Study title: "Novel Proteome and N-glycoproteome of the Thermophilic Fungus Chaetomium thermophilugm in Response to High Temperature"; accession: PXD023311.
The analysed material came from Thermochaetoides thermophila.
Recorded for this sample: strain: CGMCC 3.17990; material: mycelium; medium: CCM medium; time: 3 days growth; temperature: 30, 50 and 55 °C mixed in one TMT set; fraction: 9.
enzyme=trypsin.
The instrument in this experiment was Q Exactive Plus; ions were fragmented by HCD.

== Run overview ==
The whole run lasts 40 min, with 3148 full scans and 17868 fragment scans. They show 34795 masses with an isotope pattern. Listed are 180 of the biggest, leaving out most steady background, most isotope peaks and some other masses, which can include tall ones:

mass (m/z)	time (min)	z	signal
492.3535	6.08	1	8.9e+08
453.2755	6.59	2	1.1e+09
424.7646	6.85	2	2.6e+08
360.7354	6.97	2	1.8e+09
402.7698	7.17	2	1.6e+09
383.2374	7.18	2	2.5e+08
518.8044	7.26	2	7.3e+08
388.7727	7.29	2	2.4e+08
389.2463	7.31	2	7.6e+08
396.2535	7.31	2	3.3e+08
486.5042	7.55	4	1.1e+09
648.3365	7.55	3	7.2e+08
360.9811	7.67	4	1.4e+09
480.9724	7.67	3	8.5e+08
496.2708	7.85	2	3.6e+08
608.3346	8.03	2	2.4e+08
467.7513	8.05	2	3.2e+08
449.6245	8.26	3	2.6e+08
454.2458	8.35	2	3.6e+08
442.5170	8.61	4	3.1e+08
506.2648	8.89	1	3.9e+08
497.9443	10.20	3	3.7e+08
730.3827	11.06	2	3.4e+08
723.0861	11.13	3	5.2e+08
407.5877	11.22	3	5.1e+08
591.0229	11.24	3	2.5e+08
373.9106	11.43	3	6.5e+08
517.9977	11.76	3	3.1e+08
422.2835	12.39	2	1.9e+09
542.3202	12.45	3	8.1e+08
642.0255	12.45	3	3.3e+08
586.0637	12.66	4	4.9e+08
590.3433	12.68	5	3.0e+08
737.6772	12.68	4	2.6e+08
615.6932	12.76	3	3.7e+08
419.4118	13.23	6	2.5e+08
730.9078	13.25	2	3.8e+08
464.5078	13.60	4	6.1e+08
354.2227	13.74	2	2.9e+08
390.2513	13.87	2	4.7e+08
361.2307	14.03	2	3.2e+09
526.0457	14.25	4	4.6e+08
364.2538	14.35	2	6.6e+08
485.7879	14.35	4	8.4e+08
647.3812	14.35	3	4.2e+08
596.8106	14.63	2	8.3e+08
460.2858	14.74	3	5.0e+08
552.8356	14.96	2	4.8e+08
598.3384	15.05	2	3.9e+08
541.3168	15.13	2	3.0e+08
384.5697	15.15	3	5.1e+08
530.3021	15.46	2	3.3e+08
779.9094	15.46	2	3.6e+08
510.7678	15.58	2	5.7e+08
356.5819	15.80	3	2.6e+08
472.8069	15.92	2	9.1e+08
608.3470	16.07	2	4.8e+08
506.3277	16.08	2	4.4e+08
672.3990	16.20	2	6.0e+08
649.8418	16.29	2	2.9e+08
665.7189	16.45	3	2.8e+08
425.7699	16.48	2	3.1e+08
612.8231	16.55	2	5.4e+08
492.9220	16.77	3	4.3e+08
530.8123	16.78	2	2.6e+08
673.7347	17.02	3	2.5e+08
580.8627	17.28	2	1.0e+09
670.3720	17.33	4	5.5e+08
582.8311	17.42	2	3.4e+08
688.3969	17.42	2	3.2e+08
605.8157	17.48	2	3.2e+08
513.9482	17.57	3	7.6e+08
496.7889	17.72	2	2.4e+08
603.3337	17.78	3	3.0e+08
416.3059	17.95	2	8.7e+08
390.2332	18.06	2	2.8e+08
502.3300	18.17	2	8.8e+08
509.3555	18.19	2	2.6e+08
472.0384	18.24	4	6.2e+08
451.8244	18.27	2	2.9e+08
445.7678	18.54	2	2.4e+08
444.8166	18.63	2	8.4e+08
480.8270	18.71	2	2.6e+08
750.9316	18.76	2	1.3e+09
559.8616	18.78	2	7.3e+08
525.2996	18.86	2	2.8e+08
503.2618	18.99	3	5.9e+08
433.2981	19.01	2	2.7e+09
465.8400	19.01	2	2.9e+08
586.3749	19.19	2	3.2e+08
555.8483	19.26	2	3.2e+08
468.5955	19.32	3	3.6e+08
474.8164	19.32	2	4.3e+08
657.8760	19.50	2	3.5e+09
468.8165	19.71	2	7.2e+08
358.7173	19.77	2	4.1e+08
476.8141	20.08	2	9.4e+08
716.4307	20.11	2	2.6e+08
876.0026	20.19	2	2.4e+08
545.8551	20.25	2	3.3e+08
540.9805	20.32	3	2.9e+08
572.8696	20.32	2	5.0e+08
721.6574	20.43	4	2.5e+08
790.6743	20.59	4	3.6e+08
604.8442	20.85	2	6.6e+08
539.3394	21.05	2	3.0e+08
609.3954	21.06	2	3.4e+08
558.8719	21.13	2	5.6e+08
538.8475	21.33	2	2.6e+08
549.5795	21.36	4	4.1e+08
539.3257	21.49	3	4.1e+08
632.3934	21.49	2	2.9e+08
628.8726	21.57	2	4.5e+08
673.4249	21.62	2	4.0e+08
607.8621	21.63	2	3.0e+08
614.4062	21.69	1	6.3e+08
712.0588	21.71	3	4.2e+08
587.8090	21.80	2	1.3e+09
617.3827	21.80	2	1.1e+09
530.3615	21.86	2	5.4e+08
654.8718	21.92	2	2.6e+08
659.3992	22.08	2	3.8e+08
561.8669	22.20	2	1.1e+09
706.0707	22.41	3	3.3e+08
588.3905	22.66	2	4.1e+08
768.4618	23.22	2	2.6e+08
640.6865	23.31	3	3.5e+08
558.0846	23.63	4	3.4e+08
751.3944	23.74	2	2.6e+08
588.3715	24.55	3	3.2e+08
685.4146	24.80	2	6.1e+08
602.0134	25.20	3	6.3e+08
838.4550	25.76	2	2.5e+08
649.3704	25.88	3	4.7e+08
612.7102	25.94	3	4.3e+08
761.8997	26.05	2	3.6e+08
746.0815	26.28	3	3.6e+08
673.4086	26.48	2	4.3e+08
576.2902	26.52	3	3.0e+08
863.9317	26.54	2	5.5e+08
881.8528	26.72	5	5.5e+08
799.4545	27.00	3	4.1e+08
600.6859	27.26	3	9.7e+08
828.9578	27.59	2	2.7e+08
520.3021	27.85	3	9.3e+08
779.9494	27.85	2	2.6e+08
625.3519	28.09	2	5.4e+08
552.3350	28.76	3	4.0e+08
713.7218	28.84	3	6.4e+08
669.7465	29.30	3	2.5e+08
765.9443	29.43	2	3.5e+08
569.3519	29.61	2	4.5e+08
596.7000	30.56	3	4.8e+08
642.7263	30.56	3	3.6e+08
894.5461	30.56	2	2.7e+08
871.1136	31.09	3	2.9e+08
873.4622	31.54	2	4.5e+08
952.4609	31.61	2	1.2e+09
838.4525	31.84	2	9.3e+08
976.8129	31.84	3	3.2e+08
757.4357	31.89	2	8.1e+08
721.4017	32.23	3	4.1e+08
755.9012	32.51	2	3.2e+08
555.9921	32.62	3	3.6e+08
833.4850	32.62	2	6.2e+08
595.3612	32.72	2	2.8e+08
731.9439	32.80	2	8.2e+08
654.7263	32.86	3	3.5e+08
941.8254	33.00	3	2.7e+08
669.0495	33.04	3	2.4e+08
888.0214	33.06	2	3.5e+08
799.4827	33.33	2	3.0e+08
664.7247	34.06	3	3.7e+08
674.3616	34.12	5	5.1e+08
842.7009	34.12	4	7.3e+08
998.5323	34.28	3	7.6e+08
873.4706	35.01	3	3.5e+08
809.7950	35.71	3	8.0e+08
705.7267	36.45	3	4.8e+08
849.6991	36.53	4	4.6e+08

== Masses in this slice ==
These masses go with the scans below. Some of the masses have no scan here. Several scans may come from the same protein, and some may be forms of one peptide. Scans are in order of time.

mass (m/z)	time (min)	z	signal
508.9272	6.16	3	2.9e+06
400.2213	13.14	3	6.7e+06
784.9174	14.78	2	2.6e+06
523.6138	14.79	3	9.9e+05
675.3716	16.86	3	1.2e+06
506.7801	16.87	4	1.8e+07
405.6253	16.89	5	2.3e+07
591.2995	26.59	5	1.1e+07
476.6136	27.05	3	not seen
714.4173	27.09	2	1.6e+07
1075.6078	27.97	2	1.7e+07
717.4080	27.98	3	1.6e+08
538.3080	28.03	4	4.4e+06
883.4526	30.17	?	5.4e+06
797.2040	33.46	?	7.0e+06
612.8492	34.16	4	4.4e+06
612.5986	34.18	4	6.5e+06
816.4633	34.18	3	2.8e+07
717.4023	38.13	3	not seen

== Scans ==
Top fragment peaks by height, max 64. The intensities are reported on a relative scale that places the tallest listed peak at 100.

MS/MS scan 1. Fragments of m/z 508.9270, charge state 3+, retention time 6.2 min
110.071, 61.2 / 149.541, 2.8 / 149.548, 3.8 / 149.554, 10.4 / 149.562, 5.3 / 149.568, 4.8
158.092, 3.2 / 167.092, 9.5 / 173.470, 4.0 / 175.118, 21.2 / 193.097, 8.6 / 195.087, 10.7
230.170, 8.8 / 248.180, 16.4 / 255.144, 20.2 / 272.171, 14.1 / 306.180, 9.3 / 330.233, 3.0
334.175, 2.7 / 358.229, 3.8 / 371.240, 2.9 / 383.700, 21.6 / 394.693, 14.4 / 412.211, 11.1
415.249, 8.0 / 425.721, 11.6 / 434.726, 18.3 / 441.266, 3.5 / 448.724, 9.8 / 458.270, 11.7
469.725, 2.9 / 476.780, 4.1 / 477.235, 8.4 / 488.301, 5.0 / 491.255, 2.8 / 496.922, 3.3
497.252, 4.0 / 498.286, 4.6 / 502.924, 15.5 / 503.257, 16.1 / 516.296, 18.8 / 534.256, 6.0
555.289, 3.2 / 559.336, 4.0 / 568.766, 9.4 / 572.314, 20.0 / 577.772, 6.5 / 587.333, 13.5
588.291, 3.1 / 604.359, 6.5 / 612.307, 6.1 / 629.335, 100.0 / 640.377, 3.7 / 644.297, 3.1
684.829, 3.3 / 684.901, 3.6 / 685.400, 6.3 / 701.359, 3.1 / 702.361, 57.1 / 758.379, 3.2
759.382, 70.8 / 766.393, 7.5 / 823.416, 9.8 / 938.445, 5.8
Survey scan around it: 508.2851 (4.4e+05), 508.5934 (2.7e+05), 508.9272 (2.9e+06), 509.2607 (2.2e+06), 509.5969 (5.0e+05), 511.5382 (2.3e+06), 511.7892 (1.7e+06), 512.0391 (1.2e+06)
Annotation:
ion	m/z
y1	175.118
y2	272.171
y3	371.240
y4	458.270
y5	572.314
y6	629.335
y7	766.393
y7^2	383.700
y8	823.416
y8^2	412.211
y9	938.445
y9^2	469.725
b2	358.229
b3	415.249
b4	516.296
b5	587.333
b6	702.361
b7	759.382
b8^2	448.724
b9^2	477.235
b10^2	534.256
b11^2	577.772
y1-NH3	158.092
y2-NH3	255.144
y5-NH3	555.289
y6-NH3	612.307
b4-H2O	498.286
b11-H2O^2	568.766
a2	330.233
a4	488.301
a5	559.336
prec-H2O^3	502.924
prec-NH3^3	503.257
internal GH-CO	167.092
internal GH	195.087
Imm-H	110.071
cleaved tag	230.170
Proposed sequence: (tmt)-GAGTADGHGNSVPR
Assignment confidence: 99%
Protein: FAD-dependent oxidoreductase 2 FAD-binding domain-containing protein (CTHT_0020680, G0S3E1, Chaetomium thermophilum)

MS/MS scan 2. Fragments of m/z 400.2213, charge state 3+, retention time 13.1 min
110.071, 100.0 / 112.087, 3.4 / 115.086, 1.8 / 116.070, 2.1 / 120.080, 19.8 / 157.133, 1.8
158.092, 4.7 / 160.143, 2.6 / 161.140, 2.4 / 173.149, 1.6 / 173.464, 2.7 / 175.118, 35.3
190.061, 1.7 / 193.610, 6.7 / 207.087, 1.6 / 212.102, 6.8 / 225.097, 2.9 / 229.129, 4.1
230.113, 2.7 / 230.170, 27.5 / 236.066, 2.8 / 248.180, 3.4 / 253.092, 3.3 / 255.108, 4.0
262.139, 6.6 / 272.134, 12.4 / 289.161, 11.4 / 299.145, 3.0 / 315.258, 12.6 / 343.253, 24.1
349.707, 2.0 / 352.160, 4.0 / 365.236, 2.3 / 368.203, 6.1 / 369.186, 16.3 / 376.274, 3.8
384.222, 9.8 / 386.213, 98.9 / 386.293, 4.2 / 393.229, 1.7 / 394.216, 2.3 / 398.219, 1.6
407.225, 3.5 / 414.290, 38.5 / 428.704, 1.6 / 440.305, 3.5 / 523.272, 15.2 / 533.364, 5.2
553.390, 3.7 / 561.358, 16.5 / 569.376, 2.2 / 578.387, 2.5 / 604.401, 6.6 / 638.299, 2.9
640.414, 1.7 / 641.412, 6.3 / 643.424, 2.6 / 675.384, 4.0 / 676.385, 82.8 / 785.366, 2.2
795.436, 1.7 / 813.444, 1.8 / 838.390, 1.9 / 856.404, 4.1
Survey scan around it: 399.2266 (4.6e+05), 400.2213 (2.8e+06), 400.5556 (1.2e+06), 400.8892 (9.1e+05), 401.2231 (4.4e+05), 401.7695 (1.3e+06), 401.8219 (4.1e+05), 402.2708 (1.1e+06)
Annotation:
ion	m/z
y1	175.118
y2	289.161
y3	386.213
y3^2	193.610
y4	523.272
y4^2	262.139
y5	638.299
y6	785.366
y7	856.404
y7^2	428.704
b1	343.253
b2	414.290
b3	561.358
b4	676.385
b5	813.444
b5^2	407.225
y1-NH3	158.092
y2-NH3	272.134
y3-H2O	368.203
y3-NH3	369.186
y7-H2O	838.390
b5-H2O	795.436
b5-H2O^2	398.219
a1	315.258
a2	386.293
a3	533.364
prec-H2O^3	394.216
internal PN	212.102
internal DH-CO	225.097
internal DH	253.092
Imm-H	110.071
Imm-R-NH3	112.087
Imm-F	120.080
cleaved tag	230.170
Proposed sequence: (tmt)-IAFDHPNR
Assignment confidence: 99%
Protein: 4-aminobutyrate aminotransferase (CTHT_0025770, G0S677, Chaetomium thermophilum)

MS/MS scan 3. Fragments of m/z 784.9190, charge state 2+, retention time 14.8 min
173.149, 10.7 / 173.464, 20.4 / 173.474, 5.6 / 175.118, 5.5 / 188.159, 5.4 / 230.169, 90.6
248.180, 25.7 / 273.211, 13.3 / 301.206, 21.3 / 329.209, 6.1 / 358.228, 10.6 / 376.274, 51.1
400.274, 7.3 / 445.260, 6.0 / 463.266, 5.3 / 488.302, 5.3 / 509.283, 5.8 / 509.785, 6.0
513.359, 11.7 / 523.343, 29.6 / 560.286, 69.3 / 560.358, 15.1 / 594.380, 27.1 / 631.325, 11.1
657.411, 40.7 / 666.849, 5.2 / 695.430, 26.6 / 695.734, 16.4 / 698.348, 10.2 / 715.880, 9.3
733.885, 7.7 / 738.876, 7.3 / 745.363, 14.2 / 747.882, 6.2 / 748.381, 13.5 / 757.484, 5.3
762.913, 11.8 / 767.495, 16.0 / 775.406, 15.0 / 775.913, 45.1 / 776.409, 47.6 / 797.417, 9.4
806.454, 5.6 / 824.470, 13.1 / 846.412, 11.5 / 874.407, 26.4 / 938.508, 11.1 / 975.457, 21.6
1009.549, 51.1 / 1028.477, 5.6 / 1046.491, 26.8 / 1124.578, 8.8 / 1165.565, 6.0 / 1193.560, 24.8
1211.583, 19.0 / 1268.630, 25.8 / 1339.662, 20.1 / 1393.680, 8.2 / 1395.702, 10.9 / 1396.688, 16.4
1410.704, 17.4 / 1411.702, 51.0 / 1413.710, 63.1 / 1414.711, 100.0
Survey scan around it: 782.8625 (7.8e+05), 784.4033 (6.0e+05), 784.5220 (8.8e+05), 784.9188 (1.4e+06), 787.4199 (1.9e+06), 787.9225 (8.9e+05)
Annotation:
ion	m/z
y1	376.274
y2	523.343
y3	594.380
y4	695.430
y5	824.470
y6	938.508
y7	1009.549
y8	1124.578
y10	1268.630
b1	301.206
b2	358.228
b3	445.260
b4	560.286
b5	631.325
b6	745.363
b7	874.407
b8	975.457
b9	1046.491
b10	1193.560
y5-H2O	806.454
b9-H2O	1028.477
a1	273.211
a7	846.412
a10	1165.565
prec-H2O^2	775.913
prec-NH3^2	776.409
cleaved tag	230.169
Proposed sequence: (tmt)-AGSDANETAFK(tmt)
Assignment confidence: 99%
Protein: 4-aminobutyrate aminotransferase (CTHT_0025770, G0S677, Chaetomium thermophilum)

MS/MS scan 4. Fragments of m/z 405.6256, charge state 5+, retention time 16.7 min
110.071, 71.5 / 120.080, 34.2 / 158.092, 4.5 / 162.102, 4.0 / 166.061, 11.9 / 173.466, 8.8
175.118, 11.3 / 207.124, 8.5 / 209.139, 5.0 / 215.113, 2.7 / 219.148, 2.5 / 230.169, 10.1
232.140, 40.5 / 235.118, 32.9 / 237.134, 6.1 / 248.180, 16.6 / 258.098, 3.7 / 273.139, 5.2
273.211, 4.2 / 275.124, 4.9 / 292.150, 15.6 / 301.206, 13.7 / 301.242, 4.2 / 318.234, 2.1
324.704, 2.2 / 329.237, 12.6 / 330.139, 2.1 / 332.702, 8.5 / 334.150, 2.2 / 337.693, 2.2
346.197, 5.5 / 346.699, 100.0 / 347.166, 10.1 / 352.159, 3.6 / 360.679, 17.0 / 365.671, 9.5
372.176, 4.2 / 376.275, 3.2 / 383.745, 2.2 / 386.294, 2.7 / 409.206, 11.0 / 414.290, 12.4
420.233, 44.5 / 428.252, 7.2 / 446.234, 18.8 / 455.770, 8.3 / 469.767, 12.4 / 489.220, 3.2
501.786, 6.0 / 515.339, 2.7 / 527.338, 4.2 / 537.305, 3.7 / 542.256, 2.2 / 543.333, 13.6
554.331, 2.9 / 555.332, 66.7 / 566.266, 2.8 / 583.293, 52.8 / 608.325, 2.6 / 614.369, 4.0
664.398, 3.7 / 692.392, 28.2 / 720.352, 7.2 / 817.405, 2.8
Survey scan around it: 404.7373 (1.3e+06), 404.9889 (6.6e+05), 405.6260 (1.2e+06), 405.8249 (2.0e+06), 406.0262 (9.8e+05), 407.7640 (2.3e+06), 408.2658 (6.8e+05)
Annotation:
ion	m/z
y1	175.118
y2	232.140
y3	347.166
y4	446.234
y5	583.293
y5^2	292.150
y6	720.352
y6^2	360.679
y7	817.405
y7^2	409.206
y7^3	273.139
b1	329.237
b3	555.332
b4	692.392
b4^2	346.699
b5^2	420.233
b6^2	469.767
y1-NH3	158.092
y2-NH3	215.113
y3-NH3	330.139
y5-NH3	566.266
b4-H2O^2	337.693
a1	301.242
a3	527.338
a4	664.398
internal PH-CO	207.124
internal HV-CO	209.139
internal PH	235.118
internal HV	237.134
internal HH	275.124
internal HVD	352.159
internal PHH	372.176
internal HHVD	489.220
Imm-H	110.071
Imm-F	120.080
cleaved tag	230.169
Proposed sequence: (tmt)-VPEHFVIGVPHHVDGR
Assignment confidence: 99%
Protein: FAD-dependent oxidoreductase 2 FAD-binding domain-containing protein (CTHT_0020680, G0S3E1, Chaetomium thermophilum)

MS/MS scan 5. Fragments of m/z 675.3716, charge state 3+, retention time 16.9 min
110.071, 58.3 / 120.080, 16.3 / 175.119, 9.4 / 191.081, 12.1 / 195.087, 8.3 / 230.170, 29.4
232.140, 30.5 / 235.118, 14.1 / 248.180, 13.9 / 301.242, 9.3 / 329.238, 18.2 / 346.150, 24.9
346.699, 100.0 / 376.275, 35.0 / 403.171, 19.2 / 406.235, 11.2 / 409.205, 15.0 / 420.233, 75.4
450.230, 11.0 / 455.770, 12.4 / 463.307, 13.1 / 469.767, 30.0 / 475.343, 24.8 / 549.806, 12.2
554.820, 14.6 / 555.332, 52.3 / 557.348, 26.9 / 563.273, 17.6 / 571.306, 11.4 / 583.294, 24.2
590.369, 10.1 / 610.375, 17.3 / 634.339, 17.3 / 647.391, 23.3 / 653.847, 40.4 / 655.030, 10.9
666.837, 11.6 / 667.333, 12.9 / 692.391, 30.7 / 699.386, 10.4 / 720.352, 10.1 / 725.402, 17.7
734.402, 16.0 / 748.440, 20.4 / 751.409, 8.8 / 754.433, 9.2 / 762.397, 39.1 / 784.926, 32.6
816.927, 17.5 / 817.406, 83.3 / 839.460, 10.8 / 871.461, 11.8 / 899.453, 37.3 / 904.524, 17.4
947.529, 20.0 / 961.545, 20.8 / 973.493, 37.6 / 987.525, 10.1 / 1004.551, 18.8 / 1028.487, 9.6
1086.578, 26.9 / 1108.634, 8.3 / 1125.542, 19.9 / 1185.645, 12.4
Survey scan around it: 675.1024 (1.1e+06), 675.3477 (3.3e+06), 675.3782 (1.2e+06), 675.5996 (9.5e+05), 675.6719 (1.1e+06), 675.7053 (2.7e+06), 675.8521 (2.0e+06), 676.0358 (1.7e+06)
Same neutral mass as scan 4, at another charge and at about the same time. Recurring here: that scan's b5^2, b6^2, y1, y2, y5, y6, y7 and y7^2.
Annotation:
ion	m/z
y1	175.119
y2	232.140
y5	583.294
y6	720.352
y7	817.406
y7^2	409.205
y9	973.493
y10	1086.578
y11	1185.645
b1	329.238
b3	555.332
b4	692.391
b4^2	346.699
b5	839.460
b5^2	420.233
b6^2	469.767
b8	1108.634
b8^2	554.820
y8-NH3	899.453
y8-NH3^2	450.230
a1	301.242
internal PH	235.118
Imm-H	110.071
Imm-F	120.080
cleaved tag	230.170
Proposed sequence: (tmt)-VPEHFVIGVPHHVDGR
Assignment confidence: 99%
Protein: FAD-dependent oxidoreductase 2 FAD-binding domain-containing protein (CTHT_0020680, G0S3E1, Chaetomium thermophilum)

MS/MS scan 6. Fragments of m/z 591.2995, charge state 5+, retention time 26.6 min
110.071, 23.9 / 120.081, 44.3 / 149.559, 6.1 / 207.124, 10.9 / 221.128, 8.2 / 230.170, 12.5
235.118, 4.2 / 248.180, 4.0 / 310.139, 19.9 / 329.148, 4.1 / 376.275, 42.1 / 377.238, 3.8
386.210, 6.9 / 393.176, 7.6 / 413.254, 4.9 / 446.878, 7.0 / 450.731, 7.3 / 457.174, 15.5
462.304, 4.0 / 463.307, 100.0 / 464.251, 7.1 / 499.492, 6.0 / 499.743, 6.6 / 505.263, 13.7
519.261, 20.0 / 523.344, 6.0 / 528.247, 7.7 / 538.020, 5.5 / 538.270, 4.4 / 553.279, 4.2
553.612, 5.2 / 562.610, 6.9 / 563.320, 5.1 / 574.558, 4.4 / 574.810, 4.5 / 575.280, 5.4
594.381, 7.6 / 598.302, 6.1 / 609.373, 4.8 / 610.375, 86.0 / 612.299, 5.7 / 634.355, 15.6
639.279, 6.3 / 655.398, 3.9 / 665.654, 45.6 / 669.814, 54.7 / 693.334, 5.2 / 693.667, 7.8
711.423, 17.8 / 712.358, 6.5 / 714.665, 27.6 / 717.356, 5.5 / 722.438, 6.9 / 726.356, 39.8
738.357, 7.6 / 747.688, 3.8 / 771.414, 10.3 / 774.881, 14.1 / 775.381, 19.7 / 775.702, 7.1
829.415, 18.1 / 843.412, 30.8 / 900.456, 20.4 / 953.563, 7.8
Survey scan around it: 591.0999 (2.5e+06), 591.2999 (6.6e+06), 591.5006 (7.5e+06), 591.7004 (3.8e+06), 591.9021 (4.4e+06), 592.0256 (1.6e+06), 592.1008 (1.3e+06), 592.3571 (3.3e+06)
Annotation:
ion	m/z
y1	376.275
y2	463.307
y3	610.375
y4	711.423
b1	377.238
b2	563.320
b3	634.355
b4	771.414
b4^2	386.210
b5	900.456
b5^2	450.731
b6^2	519.261
b7^2	612.299
b8^2	669.814
b8^3	446.878
b9^2	726.356
b10^2	774.881
b11^2	843.412
b11^3	562.610
b14^3	665.654
b15^3	714.665
b16^3	747.688
b9-H2O^2	717.356
internal PH-CO	207.124
internal PH	235.118
internal PPD	310.139
internal PPDM(ox)	457.174
Imm-H	110.071
Imm-F	120.081
cleaved tag	230.170
b10^2 iso1	775.381
Proposed sequence: (tmt)-FWAHEHWDLPHPPDM(ox)VTFSK(tmt) as its M+1 isotope
Assignment confidence: 98%
Protein: 4-aminobutyrate aminotransferase (CTHT_0025770, G0S677, Chaetomium thermophilum)

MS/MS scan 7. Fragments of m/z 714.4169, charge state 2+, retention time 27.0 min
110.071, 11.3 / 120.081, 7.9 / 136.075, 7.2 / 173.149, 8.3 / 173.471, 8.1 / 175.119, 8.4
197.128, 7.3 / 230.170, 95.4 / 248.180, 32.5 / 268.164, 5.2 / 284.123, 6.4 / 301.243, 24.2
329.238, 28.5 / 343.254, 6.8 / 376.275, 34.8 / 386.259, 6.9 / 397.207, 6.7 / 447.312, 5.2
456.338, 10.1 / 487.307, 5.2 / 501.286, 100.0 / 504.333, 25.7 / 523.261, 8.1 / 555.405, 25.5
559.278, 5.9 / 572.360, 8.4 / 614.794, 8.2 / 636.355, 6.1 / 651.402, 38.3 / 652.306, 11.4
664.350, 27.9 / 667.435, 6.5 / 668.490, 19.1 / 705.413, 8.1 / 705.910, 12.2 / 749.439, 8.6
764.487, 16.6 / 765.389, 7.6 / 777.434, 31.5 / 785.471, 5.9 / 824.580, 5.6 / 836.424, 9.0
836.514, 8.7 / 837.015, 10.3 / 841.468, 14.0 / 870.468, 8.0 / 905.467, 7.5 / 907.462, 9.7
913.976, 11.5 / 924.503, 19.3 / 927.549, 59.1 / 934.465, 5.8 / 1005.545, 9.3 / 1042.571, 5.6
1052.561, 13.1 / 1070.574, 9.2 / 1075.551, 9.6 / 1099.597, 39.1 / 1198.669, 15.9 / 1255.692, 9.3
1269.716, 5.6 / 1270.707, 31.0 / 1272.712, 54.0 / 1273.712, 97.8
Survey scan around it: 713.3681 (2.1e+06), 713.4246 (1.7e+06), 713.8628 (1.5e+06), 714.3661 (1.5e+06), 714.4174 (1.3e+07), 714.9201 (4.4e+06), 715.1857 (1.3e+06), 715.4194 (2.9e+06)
Annotation:
ion	m/z
y1	376.275
y2	504.333
y3	651.402
y4	764.487
y5	927.549
y6	1042.571
y7	1099.597
b1	329.238
b2	386.259
b3	501.286
b4	664.350
b5	777.434
b6	924.503
b7	1052.561
y2-NH3	487.307
a1	301.243
a4	636.355
a5	749.439
prec-H2O^2	705.413
prec-NH3^2	705.910
Imm-F	120.081
Imm-Y	136.075
cleaved tag	230.170
Proposed sequence: (tmt)-VGDYLFQK(tmt)
Assignment confidence: 99%
Protein: 4-aminobutyrate aminotransferase (CTHT_0025770, G0S677, Chaetomium thermophilum)

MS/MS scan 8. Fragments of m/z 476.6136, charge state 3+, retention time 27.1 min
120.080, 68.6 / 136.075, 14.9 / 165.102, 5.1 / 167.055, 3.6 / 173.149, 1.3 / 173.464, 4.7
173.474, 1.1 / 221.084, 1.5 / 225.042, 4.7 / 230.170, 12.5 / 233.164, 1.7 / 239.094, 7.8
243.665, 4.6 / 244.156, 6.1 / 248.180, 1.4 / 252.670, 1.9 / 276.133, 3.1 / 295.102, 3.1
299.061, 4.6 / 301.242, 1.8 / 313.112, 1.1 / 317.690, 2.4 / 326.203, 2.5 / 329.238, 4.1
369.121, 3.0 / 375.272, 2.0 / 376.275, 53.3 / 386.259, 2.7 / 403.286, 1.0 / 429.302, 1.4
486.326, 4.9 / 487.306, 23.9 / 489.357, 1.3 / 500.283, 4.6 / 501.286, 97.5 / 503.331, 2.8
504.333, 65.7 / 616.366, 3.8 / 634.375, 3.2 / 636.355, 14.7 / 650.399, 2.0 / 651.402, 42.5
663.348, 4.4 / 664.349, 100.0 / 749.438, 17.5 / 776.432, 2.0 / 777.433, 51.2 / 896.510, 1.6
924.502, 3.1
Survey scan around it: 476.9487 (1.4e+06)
Same neutral mass as scan 7, at another charge and at about the same time. The peaks in common include that scan's b2, b3, b4, b5, b6, y1, y2 and y3.
Annotation:
ion	m/z
y1	376.275
y2	504.333
y2^2	252.670
y3	651.402
y3^2	326.203
b1	329.238
b2	386.259
b3	501.286
b4	664.349
b5	777.433
b6	924.502
y2-H2O	486.326
y2-NH3	487.306
y2-NH3^2	244.156
y3-NH3	634.375
y3-NH3^2	317.690
a1	301.242
a4	636.355
a5	749.438
a6	896.510
internal FQ	276.133
Imm-F	120.080
Imm-Y	136.075
cleaved tag	230.170
Proposed sequence: (tmt)-VGDYLFQK(tmt)
Assignment confidence: 99%
Protein: 4-aminobutyrate aminotransferase (CTHT_0025770, G0S677, Chaetomium thermophilum)

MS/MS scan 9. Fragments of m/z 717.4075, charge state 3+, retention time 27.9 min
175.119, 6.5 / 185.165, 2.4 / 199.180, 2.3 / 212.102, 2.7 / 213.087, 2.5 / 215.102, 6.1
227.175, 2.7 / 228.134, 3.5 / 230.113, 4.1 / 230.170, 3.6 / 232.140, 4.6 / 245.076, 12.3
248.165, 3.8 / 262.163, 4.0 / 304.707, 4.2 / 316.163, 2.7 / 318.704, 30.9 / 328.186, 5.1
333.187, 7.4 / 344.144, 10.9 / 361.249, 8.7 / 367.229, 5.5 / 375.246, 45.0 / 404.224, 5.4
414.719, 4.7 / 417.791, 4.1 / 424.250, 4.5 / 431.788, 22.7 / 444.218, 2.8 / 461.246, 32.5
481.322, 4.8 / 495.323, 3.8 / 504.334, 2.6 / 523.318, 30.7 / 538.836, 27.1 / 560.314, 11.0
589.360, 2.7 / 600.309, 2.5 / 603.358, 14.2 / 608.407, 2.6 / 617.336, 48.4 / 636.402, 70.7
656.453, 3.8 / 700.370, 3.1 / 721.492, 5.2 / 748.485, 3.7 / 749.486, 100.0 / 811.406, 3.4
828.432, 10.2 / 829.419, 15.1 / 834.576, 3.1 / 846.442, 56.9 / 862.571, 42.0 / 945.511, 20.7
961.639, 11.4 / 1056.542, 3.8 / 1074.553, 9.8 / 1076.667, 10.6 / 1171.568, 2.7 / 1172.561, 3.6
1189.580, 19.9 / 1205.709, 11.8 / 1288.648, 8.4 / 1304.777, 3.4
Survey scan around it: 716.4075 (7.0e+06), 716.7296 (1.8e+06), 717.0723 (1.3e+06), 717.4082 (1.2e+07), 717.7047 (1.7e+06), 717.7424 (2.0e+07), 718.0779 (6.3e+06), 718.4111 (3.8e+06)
Annotation:
ion	m/z
y1	175.119
y2	232.140
y3	333.187
y4	404.224
y5	461.246
y6	560.314
y7	617.336
y9	846.442
y10	945.511
y11	1074.553
y12	1189.580
y13	1288.648
b1	367.229
b2	424.250
b3	523.318
b3^2	262.163
b4	636.402
b4^2	318.704
b5	749.486
b5^2	375.246
b6	862.571
b6^2	431.788
b7	961.639
b7^2	481.322
b8	1076.667
b8^2	538.836
b9	1205.709
b9^2	603.358
b10	1304.777
y3-NH3	316.163
y5-NH3	444.218
y7-NH3	600.309
y8-H2O	700.370
y9-H2O	828.432
y9-NH3	829.419
y9-H2O^2	414.719
y11-H2O	1056.542
y12-H2O	1171.568
y12-NH3	1172.561
a3	495.323
a4	608.407
a5	721.492
a6	834.576
internal LL-CO	199.180
internal QT-H2O	212.102
internal VD	215.102
internal LL	227.175
internal VQ	228.134
internal QT	230.113
internal DE	245.076
internal IVD	328.186
internal VDE	344.144
cleaved tag	230.170
Proposed sequence: (tmt)-HGVLLIVDEVQTGVGATGR
Assignment confidence: 99%
Protein: 4-aminobutyrate aminotransferase (CTHT_0025770, G0S677, Chaetomium thermophilum)

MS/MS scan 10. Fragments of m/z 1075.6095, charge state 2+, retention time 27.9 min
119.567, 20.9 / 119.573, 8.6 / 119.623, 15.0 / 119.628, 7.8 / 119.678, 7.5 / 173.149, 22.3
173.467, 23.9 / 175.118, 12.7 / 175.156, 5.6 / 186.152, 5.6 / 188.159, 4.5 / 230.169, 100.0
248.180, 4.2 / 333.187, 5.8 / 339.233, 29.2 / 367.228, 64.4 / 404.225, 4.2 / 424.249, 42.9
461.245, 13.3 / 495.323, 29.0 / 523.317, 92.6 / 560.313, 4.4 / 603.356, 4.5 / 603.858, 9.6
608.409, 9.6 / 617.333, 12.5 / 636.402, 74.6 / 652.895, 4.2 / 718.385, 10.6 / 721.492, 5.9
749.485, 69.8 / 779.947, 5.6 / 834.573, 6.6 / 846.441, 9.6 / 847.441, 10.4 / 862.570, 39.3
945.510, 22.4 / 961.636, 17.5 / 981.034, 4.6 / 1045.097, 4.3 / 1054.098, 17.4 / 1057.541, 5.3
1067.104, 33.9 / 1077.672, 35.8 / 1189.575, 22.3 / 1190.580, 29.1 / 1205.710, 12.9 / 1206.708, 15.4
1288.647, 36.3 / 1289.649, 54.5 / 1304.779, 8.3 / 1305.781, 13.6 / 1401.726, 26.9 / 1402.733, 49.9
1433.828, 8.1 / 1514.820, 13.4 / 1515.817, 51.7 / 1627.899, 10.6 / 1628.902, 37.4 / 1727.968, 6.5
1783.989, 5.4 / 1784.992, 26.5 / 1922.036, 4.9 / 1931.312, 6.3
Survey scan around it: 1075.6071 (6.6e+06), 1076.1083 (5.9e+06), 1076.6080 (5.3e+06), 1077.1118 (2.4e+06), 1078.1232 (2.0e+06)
The same neutral mass as scan 9, at another charge and at about the same time. Shared peaks include that scan's y4, y5, y6, y7, y9, y10, y12 and y13.
Annotation:
ion	m/z
y1	175.118
y3	333.187
y4	404.225
y5	461.245
y6	560.313
y7	617.333
y8	718.385
y9	846.441
y10	945.510
y12	1189.575
y13	1288.647
y14	1401.726
y15	1514.820
y16	1627.899
y18	1783.989
b1	367.228
b2	424.249
b3	523.317
b4	636.402
b5	749.485
b6	862.570
b7	961.636
b9	1205.710
b9^2	603.356
b10	1304.779
b10^2	652.895
a1	339.233
a3	495.323
a4	608.409
a5	721.492
a6	834.573
prec-NH3^2	1067.104
cleaved tag	230.169
y9 iso1	847.441
y12 iso1	1190.580
b9 iso1	1206.708
y13 iso1	1289.649
Proposed sequence: (tmt)-HGVLLIVDEVQTGVGATGR
Assignment confidence: 99%
Protein: 4-aminobutyrate aminotransferase (CTHT_0025770, G0S677, Chaetomium thermophilum)

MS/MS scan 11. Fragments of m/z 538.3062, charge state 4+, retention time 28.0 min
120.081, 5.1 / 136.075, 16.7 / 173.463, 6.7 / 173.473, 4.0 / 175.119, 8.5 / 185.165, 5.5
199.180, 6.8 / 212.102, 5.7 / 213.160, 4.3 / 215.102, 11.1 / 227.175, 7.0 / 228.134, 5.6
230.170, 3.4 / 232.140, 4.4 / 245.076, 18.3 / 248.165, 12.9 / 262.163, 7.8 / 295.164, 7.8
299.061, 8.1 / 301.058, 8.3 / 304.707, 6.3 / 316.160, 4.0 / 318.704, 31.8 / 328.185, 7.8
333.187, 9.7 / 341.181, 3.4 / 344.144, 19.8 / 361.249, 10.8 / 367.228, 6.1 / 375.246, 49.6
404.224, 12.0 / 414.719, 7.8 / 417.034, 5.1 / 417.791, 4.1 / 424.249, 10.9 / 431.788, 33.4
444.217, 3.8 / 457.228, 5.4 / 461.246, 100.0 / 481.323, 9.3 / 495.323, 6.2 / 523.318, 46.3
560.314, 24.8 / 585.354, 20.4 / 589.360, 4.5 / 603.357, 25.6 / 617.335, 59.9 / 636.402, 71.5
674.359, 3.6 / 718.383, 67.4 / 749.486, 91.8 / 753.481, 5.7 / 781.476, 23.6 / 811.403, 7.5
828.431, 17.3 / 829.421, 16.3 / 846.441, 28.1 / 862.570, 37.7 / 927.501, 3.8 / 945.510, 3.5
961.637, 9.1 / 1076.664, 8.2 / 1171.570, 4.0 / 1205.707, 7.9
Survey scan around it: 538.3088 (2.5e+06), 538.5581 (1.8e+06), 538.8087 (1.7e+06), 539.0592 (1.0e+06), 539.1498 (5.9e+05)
The same neutral mass as scan 9, at another charge and at about the same time. The peaks in common include that scan's y2, y3, y4, y5, y6, y7, y9 and y10.
Annotation:
ion	m/z
y1	175.119
y2	232.140
y3	333.187
y4	404.224
y5	461.246
y6	560.314
y7	617.335
y8	718.383
y9	846.441
y10	945.510
b1	367.228
b2	424.249
b3	523.318
b3^2	262.163
b4	636.402
b4^2	318.704
b5	749.486
b5^2	375.246
b6	862.570
b6^2	431.788
b7	961.637
b7^2	481.323
b8	1076.664
b9	1205.707
b9^2	603.357
y3-NH3	316.160
y5-NH3	444.217
y9-H2O	828.431
y9-NH3	829.421
y9-H2O^2	414.719
y10-H2O	927.501
y12-H2O	1171.570
a3	495.323
internal VL-CO	185.165
internal LL-CO	199.180
internal VL	213.160
internal VD	215.102
internal LL	227.175
internal VQ	228.134
internal DE	245.076
internal IVD	328.185
internal VDE	344.144
internal IVDE	457.228
cleaved tag	230.170
Proposed sequence: (tmt)-HGVLLIVDEVQTGVGATGR
Assignment confidence: 99%
Protein: 4-aminobutyrate aminotransferase (CTHT_0025770, G0S677, Chaetomium thermophilum)

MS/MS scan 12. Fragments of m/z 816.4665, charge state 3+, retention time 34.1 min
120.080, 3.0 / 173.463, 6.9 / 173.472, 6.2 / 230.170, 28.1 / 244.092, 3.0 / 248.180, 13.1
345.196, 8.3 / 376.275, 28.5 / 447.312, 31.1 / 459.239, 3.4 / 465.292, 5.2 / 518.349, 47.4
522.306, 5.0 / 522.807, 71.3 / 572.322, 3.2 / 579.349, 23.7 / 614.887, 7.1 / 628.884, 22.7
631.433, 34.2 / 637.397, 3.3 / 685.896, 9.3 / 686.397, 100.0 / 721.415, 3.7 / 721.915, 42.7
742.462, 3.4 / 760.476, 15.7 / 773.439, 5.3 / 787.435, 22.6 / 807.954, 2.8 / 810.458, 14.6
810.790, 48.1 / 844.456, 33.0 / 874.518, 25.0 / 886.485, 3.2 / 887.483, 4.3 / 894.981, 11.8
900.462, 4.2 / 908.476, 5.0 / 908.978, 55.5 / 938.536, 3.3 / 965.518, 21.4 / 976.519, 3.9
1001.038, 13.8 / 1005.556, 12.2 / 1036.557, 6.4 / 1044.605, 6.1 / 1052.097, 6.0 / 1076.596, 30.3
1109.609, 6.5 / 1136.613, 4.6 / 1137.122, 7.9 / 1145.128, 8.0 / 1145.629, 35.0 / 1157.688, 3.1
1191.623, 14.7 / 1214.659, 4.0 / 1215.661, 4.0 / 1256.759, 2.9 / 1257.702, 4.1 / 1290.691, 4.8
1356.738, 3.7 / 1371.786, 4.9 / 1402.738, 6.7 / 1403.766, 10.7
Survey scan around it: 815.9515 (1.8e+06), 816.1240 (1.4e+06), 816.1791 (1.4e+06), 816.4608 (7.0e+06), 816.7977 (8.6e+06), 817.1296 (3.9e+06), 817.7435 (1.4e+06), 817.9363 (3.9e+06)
Annotation:
ion	m/z
y1	376.275
y2	447.312
y3	518.349
y4	631.433
y5	760.476
y6	874.518
y7	1005.556
y8	1076.596
y9	1191.623
y10	1290.691
y11	1403.766
y13^2	938.536
y15^2	1052.097
b1	345.196
b2	459.239
b3	572.322
b4^2	465.292
b5	1044.605
b5^2	522.807
b6	1157.688
b6^2	579.349
b7	1256.759
b7^2	628.884
b8	1371.786
b8^2	686.397
b9^2	721.915
b10^2	787.435
b11^2	844.456
b12^2	908.978
b13^2	965.518
b14^2	1001.038
b15^2	1036.557
y5-H2O	742.462
b12-NH3^2	900.462
prec-H2O^3	810.458
prec-NH3^3	810.790
internal NE	244.092
cleaved tag	230.170
Proposed sequence: (tmt)-DNLK(tmt)DLVDAMNELAAK(tmt)
Assignment confidence: 99%
Protein: FAD-dependent oxidoreductase 2 FAD-binding domain-containing protein (CTHT_0020680, G0S3E1, Chaetomium thermophilum)

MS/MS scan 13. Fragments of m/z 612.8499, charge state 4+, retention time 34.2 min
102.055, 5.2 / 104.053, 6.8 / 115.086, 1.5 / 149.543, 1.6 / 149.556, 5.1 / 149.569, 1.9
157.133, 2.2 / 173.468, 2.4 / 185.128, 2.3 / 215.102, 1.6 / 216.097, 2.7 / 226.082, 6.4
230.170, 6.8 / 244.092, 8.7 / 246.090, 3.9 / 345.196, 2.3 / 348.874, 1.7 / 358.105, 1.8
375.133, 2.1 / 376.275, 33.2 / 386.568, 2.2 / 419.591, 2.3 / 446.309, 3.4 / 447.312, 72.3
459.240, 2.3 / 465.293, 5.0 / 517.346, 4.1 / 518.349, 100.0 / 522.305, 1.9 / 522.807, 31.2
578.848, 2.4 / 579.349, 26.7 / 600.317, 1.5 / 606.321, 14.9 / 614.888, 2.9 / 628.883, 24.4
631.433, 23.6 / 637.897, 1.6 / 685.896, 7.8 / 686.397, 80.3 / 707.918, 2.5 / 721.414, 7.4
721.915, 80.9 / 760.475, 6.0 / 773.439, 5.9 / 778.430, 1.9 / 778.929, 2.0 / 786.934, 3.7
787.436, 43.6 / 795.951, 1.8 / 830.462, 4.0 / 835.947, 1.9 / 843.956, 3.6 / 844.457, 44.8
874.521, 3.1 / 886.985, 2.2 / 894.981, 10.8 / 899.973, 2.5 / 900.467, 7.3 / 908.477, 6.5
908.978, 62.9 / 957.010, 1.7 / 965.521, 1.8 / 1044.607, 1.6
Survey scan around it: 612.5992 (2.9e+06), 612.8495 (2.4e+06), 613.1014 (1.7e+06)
Annotation:
ion	m/z
y1	376.275
y2	447.312
y3	518.349
y4	631.433
y5	760.475
y6	874.521
b1	345.196
b2	459.240
b4^2	465.293
b5	1044.607
b5^2	522.807
b6^2	579.349
b7^2	628.883
b8^2	686.397
b9^2	721.915
b10^2	787.436
b11^2	844.457
b12^2	908.978
b13^2	965.521
b10-H2O^2	778.430
b10-NH3^2	778.929
b11-NH3^2	835.947
b12-H2O^2	899.973
b12-NH3^2	900.467
b13-NH3^2	957.010
internal LA-CO	157.133
internal LA	185.128
internal VD	215.102
internal NE-CO	216.097
internal NE-H2O	226.082
internal NE	244.092
internal MN	246.090
internal MNE	375.133
Imm-E	102.055
Imm-M	104.053
cleaved tag	230.170
Proposed sequence: (tmt)-DNLK(tmt)DLVDAMNELAAK(tmt) as its M+1 isotope
Assignment confidence: 99%
Protein: FAD-dependent oxidoreductase 2 FAD-binding domain-containing protein (CTHT_0020680, G0S3E1, Chaetomium thermophilum)

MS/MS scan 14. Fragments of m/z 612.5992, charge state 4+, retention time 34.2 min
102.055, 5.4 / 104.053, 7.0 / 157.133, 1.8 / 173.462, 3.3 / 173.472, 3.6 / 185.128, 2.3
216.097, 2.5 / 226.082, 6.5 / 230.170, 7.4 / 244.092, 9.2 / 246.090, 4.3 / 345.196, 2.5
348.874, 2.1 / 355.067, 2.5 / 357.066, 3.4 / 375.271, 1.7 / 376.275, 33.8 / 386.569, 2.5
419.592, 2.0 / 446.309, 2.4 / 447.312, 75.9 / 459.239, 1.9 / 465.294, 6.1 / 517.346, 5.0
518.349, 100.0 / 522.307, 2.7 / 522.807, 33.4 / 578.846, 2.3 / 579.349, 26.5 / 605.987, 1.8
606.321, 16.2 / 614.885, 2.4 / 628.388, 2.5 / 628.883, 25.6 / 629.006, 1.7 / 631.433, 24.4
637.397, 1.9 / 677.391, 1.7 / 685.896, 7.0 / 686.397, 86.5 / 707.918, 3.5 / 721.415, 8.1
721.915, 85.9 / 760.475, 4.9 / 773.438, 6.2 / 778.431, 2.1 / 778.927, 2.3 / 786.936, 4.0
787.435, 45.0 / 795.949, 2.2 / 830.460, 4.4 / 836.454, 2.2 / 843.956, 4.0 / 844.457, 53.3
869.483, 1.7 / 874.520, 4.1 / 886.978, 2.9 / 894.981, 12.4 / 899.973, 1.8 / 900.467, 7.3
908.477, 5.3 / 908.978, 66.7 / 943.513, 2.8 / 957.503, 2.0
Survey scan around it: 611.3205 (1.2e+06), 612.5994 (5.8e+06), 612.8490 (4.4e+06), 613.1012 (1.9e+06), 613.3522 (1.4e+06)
Same neutral mass as scan 12, at another charge and at about the same time. Recurring here: that scan's b11^2, b12^2, y1, y2, y3, y4, y5 and y6.
Annotation:
ion	m/z
y1	376.275
y2	447.312
y3	518.349
y4	631.433
y5	760.475
y6	874.520
b1	345.196
b2	459.239
b4^2	465.294
b5^2	522.807
b6^2	579.349
b7^2	628.883
b8^2	686.397
b9^2	721.915
b10^2	787.435
b11^2	844.457
b12^2	908.978
b8-H2O^2	677.391
b10-H2O^2	778.431
b10-NH3^2	778.927
b12-H2O^2	899.973
b12-NH3^2	900.467
internal LA-CO	157.133
internal LA	185.128
internal NE-CO	216.097
internal NE-H2O	226.082
internal NE	244.092
internal MN	246.090
Imm-E	102.055
Imm-M	104.053
cleaved tag	230.170
Proposed sequence: (tmt)-DNLK(tmt)DLVDAMNELAAK(tmt)
Assignment confidence: 99%
Protein: FAD-dependent oxidoreductase 2 FAD-binding domain-containing protein (CTHT_0020680, G0S3E1, Chaetomium thermophilum)

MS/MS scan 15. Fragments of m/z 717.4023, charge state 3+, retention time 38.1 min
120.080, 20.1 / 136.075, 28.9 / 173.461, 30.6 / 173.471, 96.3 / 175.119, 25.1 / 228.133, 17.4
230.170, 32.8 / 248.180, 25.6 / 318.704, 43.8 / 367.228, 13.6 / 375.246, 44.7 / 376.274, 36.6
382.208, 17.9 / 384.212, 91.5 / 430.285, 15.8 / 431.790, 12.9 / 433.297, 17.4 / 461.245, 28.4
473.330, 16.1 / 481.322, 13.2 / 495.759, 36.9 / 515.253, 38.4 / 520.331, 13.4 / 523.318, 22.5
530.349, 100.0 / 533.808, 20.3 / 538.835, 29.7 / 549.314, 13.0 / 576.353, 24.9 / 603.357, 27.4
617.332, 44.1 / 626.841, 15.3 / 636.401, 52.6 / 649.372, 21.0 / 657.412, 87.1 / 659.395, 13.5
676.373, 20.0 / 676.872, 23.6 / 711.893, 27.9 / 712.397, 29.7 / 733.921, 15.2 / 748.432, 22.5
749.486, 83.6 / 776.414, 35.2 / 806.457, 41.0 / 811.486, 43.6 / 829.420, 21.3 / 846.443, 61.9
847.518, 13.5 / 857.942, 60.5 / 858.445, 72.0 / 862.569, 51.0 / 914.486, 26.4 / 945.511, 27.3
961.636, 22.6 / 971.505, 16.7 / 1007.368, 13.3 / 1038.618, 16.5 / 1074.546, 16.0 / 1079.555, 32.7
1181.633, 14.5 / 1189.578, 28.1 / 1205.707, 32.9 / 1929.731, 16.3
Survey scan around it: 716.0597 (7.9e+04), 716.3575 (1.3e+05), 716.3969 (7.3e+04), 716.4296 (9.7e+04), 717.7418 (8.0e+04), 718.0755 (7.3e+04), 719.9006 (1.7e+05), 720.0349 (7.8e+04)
Same neutral mass as scan 11, in a different charge state, but 10 min later. Recurring here: scan 11's b7^2, b9, b9^2, y1, y5, y7, y9 and y10.
Annotation:
ion	m/z
y1	175.119
y5	461.245
y7	617.332
y9	846.443
y10	945.511
y11	1074.546
y12	1189.578
b1	367.228
b3	523.318
b4	636.401
b4^2	318.704
b5	749.486
b5^2	375.246
b6	862.569
b6^2	431.790
b7	961.636
b7^2	481.322
b8^2	538.835
b9	1205.707
b9^2	603.357
y9-NH3	829.420
internal VGA	228.133
cleaved tag	230.170
Proposed sequence: (tmt)-HGVLLIVDEVQTGVGATGR
Assignment confidence: 90%
Protein: 4-aminobutyrate aminotransferase (CTHT_0025770, G0S677, Chaetomium thermophilum)

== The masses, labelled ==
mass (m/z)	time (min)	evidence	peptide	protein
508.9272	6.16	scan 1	(tmt)-GAGTADGHGNSVPR	FAD-dependent oxidoreductase 2 FAD-binding domain-containing protein (G0S3E1)
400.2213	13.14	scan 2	(tmt)-IAFDHPNR	4-aminobutyrate aminotransferase (G0S677)
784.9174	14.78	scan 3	(tmt)-AGSDANETAFK(tmt)	4-aminobutyrate aminotransferase (G0S677)
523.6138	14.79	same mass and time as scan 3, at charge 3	(tmt)-AGSDANETAFK(tmt)	4-aminobutyrate aminotransferase (G0S677)
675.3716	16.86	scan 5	(tmt)-VPEHFVIGVPHHVDGR	FAD-dependent oxidoreductase 2 FAD-binding domain-containing protein (G0S3E1)
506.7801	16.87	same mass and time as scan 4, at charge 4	(tmt)-VPEHFVIGVPHHVDGR	FAD-dependent oxidoreductase 2 FAD-binding domain-containing protein (G0S3E1)
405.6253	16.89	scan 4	(tmt)-VPEHFVIGVPHHVDGR	FAD-dependent oxidoreductase 2 FAD-binding domain-containing protein (G0S3E1)
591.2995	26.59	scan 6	(tmt)-FWAHEHWDLPHPPDM(ox)VTFSK(tmt) as its M+1 isotope	4-aminobutyrate aminotransferase (G0S677)
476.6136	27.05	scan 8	(tmt)-VGDYLFQK(tmt)	4-aminobutyrate aminotransferase (G0S677)
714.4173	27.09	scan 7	(tmt)-VGDYLFQK(tmt)	4-aminobutyrate aminotransferase (G0S677)
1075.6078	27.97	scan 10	(tmt)-HGVLLIVDEVQTGVGATGR	4-aminobutyrate aminotransferase (G0S677)
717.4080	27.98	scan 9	(tmt)-HGVLLIVDEVQTGVGATGR	4-aminobutyrate aminotransferase (G0S677)
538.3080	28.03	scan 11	(tmt)-HGVLLIVDEVQTGVGATGR	4-aminobutyrate aminotransferase (G0S677)
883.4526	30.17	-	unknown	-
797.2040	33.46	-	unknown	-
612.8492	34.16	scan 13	(tmt)-DNLK(tmt)DLVDAMNELAAK(tmt) as its M+1 isotope	FAD-dependent oxidoreductase 2 FAD-binding domain-containing protein (G0S3E1)
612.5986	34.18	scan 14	(tmt)-DNLK(tmt)DLVDAMNELAAK(tmt)	FAD-dependent oxidoreductase 2 FAD-binding domain-containing protein (G0S3E1)
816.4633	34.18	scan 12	(tmt)-DNLK(tmt)DLVDAMNELAAK(tmt)	FAD-dependent oxidoreductase 2 FAD-binding domain-containing protein (G0S3E1)
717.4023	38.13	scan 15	(tmt)-HGVLLIVDEVQTGVGATGR	4-aminobutyrate aminotransferase (G0S677)

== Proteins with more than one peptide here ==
- Scans 1, 4, 5, 12, 13 and 14: 3 peptides of FAD-dependent oxidoreductase 2 FAD-binding domain-containing protein (CTHT_0020680, G0S3E1, Chaetomium thermophilum). These scans cover residues 131-144, 251-266 and 406-421 of its 570 residues.
- Scans 2, 3, 6, 7, 8, 9, 10, 11 and 15: 5 peptides of 4-aminobutyrate aminotransferase (CTHT_0025770, G0S677, Chaetomium thermophilum). These scans cover residues 171-181, 326-364, 419-426 and 450-457 of its 506 residues.